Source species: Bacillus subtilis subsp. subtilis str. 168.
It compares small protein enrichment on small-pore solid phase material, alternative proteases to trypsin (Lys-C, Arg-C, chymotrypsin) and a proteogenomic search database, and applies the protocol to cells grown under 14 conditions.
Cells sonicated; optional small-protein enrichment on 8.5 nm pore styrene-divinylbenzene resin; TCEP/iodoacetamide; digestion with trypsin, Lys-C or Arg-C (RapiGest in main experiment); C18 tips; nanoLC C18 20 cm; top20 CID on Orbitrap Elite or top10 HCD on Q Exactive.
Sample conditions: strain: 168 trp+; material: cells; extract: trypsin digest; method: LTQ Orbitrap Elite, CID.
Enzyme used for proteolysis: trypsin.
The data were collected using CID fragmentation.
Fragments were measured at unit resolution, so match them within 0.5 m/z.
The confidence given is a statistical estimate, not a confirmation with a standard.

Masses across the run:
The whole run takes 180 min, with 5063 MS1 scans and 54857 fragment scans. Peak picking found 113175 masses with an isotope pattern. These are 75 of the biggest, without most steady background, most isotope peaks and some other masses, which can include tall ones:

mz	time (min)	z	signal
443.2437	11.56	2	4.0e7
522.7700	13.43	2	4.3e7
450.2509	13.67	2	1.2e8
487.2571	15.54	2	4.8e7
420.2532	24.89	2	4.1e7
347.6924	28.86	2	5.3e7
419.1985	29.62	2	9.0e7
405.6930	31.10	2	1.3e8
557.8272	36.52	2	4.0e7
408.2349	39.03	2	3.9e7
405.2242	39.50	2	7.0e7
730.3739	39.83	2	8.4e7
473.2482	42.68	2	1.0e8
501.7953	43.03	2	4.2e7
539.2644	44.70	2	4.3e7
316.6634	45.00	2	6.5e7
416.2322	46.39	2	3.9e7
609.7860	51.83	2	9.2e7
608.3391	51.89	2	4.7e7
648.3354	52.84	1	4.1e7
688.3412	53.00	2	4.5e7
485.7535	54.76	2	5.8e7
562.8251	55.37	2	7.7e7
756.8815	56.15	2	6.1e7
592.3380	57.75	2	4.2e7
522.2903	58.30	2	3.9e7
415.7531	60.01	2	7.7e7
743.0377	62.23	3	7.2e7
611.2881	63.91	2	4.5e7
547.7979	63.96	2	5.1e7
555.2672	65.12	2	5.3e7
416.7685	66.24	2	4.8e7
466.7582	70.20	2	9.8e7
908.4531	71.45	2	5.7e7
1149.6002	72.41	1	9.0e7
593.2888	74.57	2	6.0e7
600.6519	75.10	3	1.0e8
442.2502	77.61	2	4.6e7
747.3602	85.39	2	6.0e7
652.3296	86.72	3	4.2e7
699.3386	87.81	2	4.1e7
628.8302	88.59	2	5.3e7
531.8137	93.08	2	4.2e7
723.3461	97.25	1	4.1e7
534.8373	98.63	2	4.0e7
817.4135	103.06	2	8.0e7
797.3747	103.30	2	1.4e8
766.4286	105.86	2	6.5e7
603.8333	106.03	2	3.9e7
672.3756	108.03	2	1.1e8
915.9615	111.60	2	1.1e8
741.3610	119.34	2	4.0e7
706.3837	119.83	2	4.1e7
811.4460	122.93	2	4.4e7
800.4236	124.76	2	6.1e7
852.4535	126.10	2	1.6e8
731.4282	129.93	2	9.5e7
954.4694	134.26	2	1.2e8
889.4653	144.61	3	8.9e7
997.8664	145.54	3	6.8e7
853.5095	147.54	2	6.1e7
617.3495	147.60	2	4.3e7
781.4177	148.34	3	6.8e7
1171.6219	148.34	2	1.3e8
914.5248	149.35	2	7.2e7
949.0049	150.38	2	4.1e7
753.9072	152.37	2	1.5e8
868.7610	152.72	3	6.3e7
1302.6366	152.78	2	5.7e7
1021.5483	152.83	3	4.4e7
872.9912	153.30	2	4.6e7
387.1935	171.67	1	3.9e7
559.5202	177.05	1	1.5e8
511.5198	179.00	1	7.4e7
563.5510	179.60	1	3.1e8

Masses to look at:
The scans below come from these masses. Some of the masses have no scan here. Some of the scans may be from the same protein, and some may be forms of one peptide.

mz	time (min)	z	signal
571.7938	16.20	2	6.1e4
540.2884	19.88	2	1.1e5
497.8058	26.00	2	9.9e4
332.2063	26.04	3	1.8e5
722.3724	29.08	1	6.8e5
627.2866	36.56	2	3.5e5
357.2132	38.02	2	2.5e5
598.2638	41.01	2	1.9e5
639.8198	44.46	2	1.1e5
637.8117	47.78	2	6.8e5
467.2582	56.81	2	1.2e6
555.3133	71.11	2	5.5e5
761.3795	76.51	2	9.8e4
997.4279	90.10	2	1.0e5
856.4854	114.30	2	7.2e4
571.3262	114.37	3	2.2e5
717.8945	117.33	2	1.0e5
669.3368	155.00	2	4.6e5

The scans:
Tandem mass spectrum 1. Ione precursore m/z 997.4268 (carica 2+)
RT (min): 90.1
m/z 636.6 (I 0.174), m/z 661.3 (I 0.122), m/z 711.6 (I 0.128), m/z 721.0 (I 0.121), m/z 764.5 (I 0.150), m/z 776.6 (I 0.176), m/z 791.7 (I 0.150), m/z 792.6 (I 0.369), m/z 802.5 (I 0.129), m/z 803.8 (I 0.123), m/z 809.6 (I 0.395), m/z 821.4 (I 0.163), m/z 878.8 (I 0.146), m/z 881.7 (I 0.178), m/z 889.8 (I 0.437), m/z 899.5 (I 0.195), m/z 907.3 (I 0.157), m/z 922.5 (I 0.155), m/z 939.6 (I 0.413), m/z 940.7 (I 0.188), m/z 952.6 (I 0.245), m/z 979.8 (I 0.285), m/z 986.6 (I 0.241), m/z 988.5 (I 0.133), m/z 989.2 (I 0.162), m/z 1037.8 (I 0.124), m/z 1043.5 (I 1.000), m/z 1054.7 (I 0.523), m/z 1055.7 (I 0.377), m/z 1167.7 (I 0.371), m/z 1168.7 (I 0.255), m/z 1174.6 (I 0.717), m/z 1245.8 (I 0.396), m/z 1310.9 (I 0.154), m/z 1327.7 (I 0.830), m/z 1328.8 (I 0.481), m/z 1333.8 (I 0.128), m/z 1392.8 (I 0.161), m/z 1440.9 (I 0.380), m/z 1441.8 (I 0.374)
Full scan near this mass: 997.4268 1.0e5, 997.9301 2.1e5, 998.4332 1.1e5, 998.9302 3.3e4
Candidate: TDSSYLC(cam)LDYDEHTFK (prob. 0.99)
Source protein: Histidinol-phosphatase (hisK, O34411)
Marked peaks:
- 721.0: y(11)^2+
- 776.6: y(6)
- 802.5: y(12)^2+
- 889.8: y(14)^2+
- 922.5: b(8)-18 or y(7)-17
- 939.6: y(7)
- 940.7: y(7) isotope
- 988.5: p-18^2+
- 1054.7: y(8)
- 1167.7: y(9)
- 1168.7: y(9) isotope
- 1327.7: y(10)
- 1328.8: y(10) isotope
- 1333.8: b(11)
- 1440.9: y(11)
- 1441.8: y(11) isotope

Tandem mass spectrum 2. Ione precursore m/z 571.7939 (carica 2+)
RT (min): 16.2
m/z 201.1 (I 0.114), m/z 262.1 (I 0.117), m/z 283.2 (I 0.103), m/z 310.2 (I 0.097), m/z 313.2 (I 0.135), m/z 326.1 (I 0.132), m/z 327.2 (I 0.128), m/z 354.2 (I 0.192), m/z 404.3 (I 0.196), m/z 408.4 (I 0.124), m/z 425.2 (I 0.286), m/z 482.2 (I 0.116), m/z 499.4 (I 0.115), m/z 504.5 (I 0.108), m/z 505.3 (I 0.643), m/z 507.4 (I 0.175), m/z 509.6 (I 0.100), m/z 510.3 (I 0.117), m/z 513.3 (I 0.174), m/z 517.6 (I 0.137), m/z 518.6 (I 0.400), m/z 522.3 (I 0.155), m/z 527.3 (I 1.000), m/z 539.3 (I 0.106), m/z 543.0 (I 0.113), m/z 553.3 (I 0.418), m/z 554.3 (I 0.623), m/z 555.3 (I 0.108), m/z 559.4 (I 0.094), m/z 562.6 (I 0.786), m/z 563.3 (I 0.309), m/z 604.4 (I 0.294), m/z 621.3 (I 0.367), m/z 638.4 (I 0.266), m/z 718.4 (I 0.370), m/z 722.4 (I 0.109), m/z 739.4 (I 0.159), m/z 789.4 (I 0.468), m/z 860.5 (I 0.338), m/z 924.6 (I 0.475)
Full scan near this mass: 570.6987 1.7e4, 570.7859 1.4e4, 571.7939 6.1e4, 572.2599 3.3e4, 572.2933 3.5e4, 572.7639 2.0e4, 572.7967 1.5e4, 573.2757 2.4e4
Candidate: GPQAANVTK(cam)EA (prob. 0.70); or GPQAANVTKE(cam)A (prob. 0.05); or something else (prob. 0.25)
Source protein: Cold shock protein CspB (cspB, P32081), if the peptide is right
Marked peaks, taking the likeliest candidate:
- 201.1: y(2)-18
- 283.2: b(3)
- 354.2: b(4)
- 404.3: y(3)
- 425.2: b(5)
- 505.3: y(4)
- 522.3: b(6)-17
- 527.3: b(10)^2+
- 539.3: b(6)
- 562.6: p-18^2+
- 604.4: y(5)
- 638.4: b(7)
- 718.4: y(6)
- 722.4: b(8)-17
- 739.4: b(8)
- 789.4: y(7)
- 860.5: y(8)
- 924.6: b(9)

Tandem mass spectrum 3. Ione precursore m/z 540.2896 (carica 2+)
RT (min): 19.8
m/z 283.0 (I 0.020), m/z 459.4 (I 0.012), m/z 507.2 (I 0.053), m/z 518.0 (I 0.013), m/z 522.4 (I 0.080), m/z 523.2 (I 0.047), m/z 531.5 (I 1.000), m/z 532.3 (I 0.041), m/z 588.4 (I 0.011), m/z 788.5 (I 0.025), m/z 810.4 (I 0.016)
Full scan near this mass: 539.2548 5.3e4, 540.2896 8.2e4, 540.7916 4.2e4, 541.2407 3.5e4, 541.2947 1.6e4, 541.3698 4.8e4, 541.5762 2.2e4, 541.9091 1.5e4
Candidate: QYAEEALKK (prob. 0.90)
Source protein: Histidinol-phosphatase (hisK, O34411)
Marked peaks:
- 531.5: p-18^2+

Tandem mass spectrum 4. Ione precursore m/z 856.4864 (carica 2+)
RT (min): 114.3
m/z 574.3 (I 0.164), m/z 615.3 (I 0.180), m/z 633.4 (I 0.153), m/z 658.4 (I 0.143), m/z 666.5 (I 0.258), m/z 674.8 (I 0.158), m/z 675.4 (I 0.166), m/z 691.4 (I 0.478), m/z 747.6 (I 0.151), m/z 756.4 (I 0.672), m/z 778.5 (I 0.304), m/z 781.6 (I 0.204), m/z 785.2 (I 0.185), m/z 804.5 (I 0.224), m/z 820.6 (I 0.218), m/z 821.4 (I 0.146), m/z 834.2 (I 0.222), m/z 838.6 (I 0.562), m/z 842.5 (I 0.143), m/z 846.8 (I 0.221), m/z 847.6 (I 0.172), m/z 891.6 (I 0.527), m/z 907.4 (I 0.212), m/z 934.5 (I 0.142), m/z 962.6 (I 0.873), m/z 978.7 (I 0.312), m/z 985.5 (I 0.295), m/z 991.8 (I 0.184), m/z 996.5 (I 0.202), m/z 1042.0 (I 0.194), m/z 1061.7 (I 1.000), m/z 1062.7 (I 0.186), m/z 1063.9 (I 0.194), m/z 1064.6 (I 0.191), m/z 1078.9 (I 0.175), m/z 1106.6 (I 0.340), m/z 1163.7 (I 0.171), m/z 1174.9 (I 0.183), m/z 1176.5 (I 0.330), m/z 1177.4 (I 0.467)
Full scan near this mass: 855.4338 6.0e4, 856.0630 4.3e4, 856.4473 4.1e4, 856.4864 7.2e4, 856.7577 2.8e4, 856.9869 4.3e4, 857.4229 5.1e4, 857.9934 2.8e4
Candidate: SIYSSIVASLGVYKPK (prob. 0.99)
Source protein: Histidinol-phosphatase (hisK, O34411)
Marked peaks:
- 633.4: b(6)-18
- 691.4: y(6)
- 756.4: y(14)^2+
- 804.5: y(7)
- 891.6: y(8)
- 962.6: y(9)
- 1061.7: y(10)
- 1062.7: y(10) isotope

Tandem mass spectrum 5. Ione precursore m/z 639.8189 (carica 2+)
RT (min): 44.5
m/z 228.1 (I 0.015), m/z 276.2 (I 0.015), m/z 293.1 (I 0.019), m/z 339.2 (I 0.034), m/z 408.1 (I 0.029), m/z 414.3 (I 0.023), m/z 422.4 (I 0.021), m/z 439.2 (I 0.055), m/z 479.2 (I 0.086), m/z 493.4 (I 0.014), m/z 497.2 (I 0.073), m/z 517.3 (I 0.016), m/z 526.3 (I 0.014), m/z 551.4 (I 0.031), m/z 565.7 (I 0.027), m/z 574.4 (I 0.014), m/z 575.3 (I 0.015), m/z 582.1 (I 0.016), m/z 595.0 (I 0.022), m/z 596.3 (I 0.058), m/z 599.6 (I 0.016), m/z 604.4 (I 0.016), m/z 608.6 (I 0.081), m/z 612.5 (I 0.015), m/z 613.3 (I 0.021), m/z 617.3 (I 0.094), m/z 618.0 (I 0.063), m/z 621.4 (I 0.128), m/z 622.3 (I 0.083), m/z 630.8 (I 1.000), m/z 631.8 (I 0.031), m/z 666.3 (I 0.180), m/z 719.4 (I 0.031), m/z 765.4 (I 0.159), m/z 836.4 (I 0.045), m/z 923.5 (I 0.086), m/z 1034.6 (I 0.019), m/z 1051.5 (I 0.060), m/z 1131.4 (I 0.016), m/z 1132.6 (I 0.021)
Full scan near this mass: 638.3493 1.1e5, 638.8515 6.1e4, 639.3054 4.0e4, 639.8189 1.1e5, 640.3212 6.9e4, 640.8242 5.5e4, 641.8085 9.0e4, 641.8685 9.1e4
Candidate: QVQSAVDEFQK (prob. 0.99)
Source protein: Uncharacterized protein YphF (yphF, P39911)
Marked peaks:
- 228.1: b(2)
- 339.2: b(3)-17
- 422.4: y(3)
- 497.2: b(5)-17
- 551.4: y(4)
- 596.3: b(6)-17
- 613.3: b(6)
- 630.8: p-18^2+
- 666.3: y(5)
- 765.4: y(6)
- 836.4: y(7)
- 923.5: y(8)
- 1051.5: y(9)

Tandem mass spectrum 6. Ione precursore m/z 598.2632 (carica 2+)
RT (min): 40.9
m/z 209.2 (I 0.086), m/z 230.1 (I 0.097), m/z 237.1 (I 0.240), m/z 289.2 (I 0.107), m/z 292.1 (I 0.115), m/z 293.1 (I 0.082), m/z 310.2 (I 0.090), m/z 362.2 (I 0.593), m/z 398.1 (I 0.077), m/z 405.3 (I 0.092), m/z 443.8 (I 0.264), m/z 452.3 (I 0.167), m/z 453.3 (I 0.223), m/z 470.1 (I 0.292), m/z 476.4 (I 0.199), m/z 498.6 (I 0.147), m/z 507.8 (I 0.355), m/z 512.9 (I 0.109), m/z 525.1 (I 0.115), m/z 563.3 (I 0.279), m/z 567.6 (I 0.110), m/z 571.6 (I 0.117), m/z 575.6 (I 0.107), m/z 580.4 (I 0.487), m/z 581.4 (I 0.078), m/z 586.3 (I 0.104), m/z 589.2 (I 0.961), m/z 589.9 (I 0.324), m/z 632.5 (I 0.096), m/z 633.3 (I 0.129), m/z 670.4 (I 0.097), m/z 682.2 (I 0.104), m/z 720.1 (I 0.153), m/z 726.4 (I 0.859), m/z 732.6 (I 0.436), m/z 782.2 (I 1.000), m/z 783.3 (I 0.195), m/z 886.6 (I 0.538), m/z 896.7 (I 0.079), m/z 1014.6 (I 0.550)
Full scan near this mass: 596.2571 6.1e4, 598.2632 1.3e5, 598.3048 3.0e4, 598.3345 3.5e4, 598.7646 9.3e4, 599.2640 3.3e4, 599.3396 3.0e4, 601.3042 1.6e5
Candidate: RFTASYC(cam)QY (prob. 0.99)
Source protein: scyllo-inositol 2-dehydrogenase (NADP(+)) IolU (iolU, O05265)
Marked peaks:
- 292.1: y(2)-18
- 310.2: y(2)
- 405.3: b(3)
- 443.8: b(7)^2+
- 452.3: y(3)-18
- 453.3: y(3)-17
- 470.1: y(3)
- 476.4: b(4)
- 507.8: b(8)^2+
- 563.3: b(5)
- 589.2: p-18^2+
- 633.3: y(4)
- 720.1: y(5)
- 726.4: b(6)
- 886.6: b(7)
- 1014.6: b(8)

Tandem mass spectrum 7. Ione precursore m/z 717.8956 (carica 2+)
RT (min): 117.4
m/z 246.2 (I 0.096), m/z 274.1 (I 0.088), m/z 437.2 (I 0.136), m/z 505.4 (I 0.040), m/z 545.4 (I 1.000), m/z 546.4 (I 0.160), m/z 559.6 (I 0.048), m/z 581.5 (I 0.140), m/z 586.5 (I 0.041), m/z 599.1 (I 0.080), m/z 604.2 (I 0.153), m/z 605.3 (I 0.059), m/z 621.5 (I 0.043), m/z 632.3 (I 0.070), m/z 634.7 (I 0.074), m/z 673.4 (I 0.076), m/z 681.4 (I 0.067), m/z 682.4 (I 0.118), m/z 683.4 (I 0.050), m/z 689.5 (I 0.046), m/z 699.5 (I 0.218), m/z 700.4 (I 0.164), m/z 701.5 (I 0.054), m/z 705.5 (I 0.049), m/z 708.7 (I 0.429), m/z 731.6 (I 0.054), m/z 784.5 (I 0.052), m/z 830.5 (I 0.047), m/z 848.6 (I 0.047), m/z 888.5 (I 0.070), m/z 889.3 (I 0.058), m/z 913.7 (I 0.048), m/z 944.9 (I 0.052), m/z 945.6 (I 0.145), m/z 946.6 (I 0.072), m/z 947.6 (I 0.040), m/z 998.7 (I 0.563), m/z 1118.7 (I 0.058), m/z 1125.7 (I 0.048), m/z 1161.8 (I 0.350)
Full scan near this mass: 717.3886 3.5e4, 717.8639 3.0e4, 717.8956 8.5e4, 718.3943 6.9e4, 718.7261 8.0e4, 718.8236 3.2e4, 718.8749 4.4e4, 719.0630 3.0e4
Candidate: C(cam)IYPAVVLFGAPK (prob. 0.55); or something else (prob. 0.45)
Source protein: scyllo-inositol 2-dehydrogenase (NADP(+)) IolU (iolU, O05265), if the peptide is right
Marked peaks:
- 246.2: a(2)
- 274.1: b(2)
- 437.2: b(3)
- 581.5: y(11)^2+
- 632.3: y(6)
- 708.7: p-18^2+
- 731.6: y(7)
- 830.5: y(8)
- 888.5: a(8)
- 998.7: y(10)
- 1161.8: y(11)

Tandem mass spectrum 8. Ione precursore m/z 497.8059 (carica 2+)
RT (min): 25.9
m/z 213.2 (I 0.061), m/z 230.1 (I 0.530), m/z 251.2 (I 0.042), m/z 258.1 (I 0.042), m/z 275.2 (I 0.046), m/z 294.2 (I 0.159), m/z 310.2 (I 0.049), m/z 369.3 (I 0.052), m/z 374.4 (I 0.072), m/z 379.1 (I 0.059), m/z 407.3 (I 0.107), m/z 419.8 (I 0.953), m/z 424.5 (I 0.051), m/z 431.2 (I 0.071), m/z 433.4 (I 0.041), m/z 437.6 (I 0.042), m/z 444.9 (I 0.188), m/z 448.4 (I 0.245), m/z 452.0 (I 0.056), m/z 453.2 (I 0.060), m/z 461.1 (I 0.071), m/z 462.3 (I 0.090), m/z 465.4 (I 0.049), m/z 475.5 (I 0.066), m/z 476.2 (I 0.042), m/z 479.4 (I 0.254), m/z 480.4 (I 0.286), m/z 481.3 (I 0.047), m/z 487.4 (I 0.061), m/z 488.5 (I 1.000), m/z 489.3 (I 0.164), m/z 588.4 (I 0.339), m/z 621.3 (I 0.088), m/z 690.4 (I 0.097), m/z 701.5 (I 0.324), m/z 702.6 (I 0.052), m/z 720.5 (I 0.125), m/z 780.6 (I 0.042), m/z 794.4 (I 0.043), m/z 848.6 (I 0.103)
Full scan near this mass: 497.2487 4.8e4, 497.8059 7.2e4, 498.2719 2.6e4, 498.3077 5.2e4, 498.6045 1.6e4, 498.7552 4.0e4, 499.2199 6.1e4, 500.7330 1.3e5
Candidate: VGHITLVQK (prob. 0.99)
Source protein: Histidinol-phosphatase (hisK, O34411)
Marked peaks:
- 258.1: y(2)-17
- 275.2: y(2)
- 294.2: b(3)
- 374.4: y(3)
- 407.3: b(4)
- 419.8: y(7)^2+
- 448.4: y(8)^2+
- 487.4: y(4)
- 488.5: p-18^2+
- 588.4: y(5)
- 621.3: b(6)
- 701.5: y(6)
- 720.5: b(7)
- 848.6: b(8)

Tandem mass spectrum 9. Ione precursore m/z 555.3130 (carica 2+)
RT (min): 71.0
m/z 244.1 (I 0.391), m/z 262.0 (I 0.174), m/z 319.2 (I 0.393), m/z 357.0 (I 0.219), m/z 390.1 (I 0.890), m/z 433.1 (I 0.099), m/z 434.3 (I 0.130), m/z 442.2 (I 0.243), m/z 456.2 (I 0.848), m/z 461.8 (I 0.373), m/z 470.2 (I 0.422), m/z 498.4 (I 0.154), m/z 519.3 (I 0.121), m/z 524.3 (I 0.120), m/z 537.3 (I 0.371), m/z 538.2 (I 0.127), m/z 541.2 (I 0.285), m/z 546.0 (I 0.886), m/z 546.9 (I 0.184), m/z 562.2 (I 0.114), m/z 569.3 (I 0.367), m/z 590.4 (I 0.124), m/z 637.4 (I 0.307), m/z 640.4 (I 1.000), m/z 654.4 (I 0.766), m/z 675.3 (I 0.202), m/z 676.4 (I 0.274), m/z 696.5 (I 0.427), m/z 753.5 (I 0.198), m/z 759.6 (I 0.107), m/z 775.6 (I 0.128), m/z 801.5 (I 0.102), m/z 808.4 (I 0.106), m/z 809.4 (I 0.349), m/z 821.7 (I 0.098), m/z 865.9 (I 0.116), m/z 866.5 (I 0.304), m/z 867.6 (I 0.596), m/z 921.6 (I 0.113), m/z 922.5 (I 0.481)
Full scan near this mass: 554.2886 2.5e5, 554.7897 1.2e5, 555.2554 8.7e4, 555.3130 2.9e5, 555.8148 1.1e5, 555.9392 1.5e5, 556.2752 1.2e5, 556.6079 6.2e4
Candidate: LENIAIPDPK (prob. 0.99)
Source protein: scyllo-inositol 2-dehydrogenase (NADP(+)) IolU (iolU, O05265)
Marked peaks:
- 244.1: y(2)
- 434.3: y(8)^2+
- 442.2: a(4)
- 456.2: y(4)
- 470.2: b(4)
- 524.3: b(5)-17
- 541.2: b(5)
- 546.0: p-18^2+
- 569.3: y(5)
- 637.4: b(6)-17
- 640.4: y(6)
- 654.4: b(6)
- 753.5: y(7)
- 866.5: b(8)
- 867.6: y(8)

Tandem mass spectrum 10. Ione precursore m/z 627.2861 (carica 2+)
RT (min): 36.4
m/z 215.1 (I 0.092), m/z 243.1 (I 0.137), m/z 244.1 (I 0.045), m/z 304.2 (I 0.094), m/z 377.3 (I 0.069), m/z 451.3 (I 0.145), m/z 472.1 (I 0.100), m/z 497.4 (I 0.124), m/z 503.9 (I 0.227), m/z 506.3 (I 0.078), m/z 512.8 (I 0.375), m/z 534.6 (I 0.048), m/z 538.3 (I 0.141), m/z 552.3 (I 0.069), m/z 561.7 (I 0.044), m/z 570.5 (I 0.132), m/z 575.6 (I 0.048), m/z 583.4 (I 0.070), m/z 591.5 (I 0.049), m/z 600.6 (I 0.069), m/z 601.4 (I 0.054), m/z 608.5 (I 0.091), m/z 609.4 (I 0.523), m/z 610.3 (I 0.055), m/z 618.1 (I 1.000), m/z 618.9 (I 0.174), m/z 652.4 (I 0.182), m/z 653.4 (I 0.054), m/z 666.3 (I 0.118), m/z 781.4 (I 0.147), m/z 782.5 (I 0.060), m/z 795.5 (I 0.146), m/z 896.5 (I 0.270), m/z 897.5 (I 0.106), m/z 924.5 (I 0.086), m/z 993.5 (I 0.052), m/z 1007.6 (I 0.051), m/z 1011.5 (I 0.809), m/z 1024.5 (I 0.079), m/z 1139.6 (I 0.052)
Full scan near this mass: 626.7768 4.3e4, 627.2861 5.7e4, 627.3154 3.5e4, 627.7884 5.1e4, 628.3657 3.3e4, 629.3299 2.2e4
Candidate: LESEENTFER (prob. 0.99)
Source protein: scyllo-inositol 2-dehydrogenase (NADP(+)) IolU (iolU, O05265)
Marked peaks:
- 215.1: a(2)
- 243.1: b(2)
- 304.2: y(2)
- 451.3: y(3)
- 497.4: y(8)-18^2+
- 506.3: y(8)^2+
- 552.3: y(4)
- 618.1: p-18^2+
- 666.3: y(5)
- 795.5: y(6)
- 924.5: y(7)
- 993.5: y(8)-18
- 1011.5: y(8)

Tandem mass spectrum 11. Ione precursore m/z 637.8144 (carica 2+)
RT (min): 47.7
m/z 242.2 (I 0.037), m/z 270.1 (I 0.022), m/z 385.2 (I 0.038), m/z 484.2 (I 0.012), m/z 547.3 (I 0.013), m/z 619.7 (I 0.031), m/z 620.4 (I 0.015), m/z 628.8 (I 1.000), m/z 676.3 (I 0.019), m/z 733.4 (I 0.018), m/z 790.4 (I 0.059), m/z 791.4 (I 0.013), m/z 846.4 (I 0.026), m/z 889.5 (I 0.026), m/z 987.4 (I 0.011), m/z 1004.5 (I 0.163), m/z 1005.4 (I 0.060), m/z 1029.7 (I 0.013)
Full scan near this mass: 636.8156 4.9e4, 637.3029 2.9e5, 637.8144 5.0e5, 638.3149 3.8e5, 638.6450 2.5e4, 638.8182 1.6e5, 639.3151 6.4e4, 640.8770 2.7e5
Candidate: unknown

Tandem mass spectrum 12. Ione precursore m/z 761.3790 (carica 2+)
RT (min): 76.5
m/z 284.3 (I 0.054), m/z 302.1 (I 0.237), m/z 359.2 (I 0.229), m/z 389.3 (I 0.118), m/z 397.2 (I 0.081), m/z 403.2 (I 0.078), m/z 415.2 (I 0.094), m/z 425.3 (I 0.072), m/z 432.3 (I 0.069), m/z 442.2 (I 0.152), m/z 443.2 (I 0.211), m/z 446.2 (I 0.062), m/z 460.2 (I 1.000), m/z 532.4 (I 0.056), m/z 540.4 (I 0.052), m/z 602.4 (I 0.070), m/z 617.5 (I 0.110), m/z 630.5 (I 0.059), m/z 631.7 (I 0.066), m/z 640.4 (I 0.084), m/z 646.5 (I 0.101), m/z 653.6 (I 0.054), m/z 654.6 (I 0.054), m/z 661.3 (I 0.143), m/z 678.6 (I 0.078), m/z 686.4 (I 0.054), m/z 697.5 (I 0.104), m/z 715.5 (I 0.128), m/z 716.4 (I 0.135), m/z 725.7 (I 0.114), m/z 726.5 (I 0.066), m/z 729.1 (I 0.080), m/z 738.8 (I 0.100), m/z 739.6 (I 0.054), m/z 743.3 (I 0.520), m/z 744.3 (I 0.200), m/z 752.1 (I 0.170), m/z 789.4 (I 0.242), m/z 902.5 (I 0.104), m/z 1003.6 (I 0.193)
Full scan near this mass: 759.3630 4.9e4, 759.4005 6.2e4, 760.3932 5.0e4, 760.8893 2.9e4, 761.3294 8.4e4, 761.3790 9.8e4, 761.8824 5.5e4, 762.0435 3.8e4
Candidate: EIYLTIQEENNR (prob. 0.99)
Source protein: Translational regulator CsrA (csrA, P33911)
Marked peaks:
- 403.2: y(3)
- 532.4: y(4)
- 602.4: b(5)-18
- 640.4: y(10)^2+
- 661.3: y(5)
- 715.5: b(6)-18
- 789.4: y(6)
- 902.5: y(7)
- 1003.6: y(8)

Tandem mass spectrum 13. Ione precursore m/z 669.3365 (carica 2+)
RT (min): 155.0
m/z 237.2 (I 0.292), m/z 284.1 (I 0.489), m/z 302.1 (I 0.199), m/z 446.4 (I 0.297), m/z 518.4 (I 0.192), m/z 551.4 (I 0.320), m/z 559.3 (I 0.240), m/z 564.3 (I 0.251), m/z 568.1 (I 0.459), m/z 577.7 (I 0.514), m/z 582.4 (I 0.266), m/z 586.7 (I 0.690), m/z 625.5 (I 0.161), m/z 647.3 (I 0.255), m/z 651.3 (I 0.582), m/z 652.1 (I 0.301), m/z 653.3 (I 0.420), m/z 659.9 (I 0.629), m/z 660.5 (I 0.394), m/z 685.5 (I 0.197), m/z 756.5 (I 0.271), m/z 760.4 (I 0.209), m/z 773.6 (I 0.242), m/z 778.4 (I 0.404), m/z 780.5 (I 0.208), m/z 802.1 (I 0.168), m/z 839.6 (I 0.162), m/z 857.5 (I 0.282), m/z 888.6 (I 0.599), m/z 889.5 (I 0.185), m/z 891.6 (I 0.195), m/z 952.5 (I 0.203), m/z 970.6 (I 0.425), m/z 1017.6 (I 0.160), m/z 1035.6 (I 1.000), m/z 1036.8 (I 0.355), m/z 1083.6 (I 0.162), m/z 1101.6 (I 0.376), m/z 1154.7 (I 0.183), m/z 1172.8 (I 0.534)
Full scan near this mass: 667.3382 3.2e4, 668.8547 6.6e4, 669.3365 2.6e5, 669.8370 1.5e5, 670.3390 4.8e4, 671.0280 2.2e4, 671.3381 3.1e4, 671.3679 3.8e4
Candidate: unassigned

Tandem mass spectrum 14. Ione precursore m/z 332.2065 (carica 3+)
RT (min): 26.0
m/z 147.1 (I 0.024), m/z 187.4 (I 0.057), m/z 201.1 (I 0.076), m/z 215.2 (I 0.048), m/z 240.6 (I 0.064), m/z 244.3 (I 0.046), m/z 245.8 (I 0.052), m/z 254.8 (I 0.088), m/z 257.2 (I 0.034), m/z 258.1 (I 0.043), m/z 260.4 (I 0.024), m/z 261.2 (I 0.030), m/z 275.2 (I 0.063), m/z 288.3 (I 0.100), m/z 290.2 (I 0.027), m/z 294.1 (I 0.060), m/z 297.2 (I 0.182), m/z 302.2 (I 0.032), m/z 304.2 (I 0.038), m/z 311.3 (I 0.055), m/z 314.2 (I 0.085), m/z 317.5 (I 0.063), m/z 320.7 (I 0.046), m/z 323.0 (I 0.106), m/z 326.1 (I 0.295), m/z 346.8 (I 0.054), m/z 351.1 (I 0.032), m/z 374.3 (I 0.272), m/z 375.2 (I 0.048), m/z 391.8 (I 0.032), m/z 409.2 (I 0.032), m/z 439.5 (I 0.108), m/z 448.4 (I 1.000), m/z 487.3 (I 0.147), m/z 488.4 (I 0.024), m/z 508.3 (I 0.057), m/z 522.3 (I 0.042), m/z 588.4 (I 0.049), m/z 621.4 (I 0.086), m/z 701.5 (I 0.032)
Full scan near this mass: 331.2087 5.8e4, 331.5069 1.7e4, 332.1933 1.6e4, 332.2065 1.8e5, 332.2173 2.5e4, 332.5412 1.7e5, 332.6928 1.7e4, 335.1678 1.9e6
Same neutral mass as scan 8, in a different charge state and at about the same time. Shared peaks include scan 8's b(3), b(6), y(2), y(3), y(4), y(5), y(6) and y(8)^2+.
Candidate: VGHITLVQK (prob. 0.99)
Source protein: Histidinol-phosphatase (hisK, O34411)
Marked peaks:
- 147.1: y(1)
- 244.3: y(4)^2+
- 254.8: b(5)^2+
- 258.1: y(2)-17
- 275.2: y(2)
- 294.1: b(3)
- 311.3: b(6)^2+
- 326.1: p-18^3+
- 374.3: y(3)
- 375.2: y(3) isotope
- 439.5: y(8)-18^2+
- 448.4: y(8)^2+
- 487.3: y(4)
- 488.4: y(4) isotope
- 508.3: b(5)
- 588.4: y(5)
- 621.4: b(6)
- 701.5: y(6)

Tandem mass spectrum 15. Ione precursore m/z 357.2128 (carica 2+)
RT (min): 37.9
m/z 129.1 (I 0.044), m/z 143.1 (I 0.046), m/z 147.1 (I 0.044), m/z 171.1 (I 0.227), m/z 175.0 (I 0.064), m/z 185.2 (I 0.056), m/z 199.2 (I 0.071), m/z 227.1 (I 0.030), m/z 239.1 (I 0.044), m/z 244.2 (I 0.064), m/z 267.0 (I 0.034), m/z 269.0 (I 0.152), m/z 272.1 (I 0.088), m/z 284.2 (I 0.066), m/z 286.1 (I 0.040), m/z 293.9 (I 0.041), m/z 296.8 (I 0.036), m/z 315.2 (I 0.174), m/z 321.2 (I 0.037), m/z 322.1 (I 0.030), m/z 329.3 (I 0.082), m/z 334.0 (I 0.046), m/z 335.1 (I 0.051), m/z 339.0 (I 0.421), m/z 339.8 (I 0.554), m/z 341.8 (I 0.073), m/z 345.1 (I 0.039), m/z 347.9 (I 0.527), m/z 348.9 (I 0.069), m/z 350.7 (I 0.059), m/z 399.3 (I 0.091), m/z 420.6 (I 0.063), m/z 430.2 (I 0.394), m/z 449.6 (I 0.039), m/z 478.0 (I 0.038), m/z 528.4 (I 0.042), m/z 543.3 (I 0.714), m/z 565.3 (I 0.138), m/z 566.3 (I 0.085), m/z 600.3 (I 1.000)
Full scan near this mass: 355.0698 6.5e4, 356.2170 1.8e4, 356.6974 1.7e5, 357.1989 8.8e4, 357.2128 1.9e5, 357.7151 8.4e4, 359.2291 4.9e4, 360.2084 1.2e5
Candidate: LGIDAPK (prob. 0.99)
Source protein: Translational regulator CsrA (csrA, P33911)
Marked peaks:
- 129.1: y(1)-18
- 143.1: a(2)
- 147.1: y(1)
- 171.1: b(2)
- 227.1: y(2)-17
- 244.2: y(2)
- 272.1: y(5)^2+
- 284.2: b(3)
- 315.2: y(3)
- 347.9: p-18^2+
- 399.3: b(4)
- 430.2: y(4)
- 543.3: y(5)
- 600.3: y(6)

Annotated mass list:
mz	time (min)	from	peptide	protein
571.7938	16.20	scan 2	GPQAANVTK(cam)EA (uncertain)	cspB, if the peptide is right
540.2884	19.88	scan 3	QYAEEALKK	hisK
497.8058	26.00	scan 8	VGHITLVQK	hisK
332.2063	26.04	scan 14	VGHITLVQK	hisK
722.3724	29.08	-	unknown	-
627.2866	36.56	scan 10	LESEENTFER	iolU
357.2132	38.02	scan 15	LGIDAPK	csrA
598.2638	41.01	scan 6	RFTASYC(cam)QY	iolU
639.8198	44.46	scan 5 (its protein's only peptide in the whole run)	QVQSAVDEFQK	yphF (rests on one peptide)
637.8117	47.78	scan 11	unknown	-
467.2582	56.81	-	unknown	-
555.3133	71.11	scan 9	LENIAIPDPK	iolU
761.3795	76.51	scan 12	EIYLTIQEENNR	csrA
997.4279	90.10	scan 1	TDSSYLC(cam)LDYDEHTFK	hisK
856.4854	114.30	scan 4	SIYSSIVASLGVYKPK	hisK
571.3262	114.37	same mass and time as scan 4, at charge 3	SIYSSIVASLGVYKPK	hisK
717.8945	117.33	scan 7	C(cam)IYPAVVLFGAPK (uncertain)	iolU, if the peptide is right
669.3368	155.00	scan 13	unknown	-

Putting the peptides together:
- Scans 1, 3, 4, 8 and 14: 4 peptides of Histidinol-phosphatase (hisK, O34411). These scans cover residues 23-31, 123-138, 157-172 and 174-182 of its 268 residues.
- Scans 6, 9 and 10: 3 peptides of scyllo-inositol 2-dehydrogenase (NADP(+)) IolU (iolU, O05265). These scans cover residues 144-152, 267-276 and 295-304 of its 328 residues. Scan 7 may belong here too.
- Scans 12 and 15: 2 peptides of Translational regulator CsrA (csrA, P33911). These scans cover residues 32-38 and 46-57 of its 74 residues.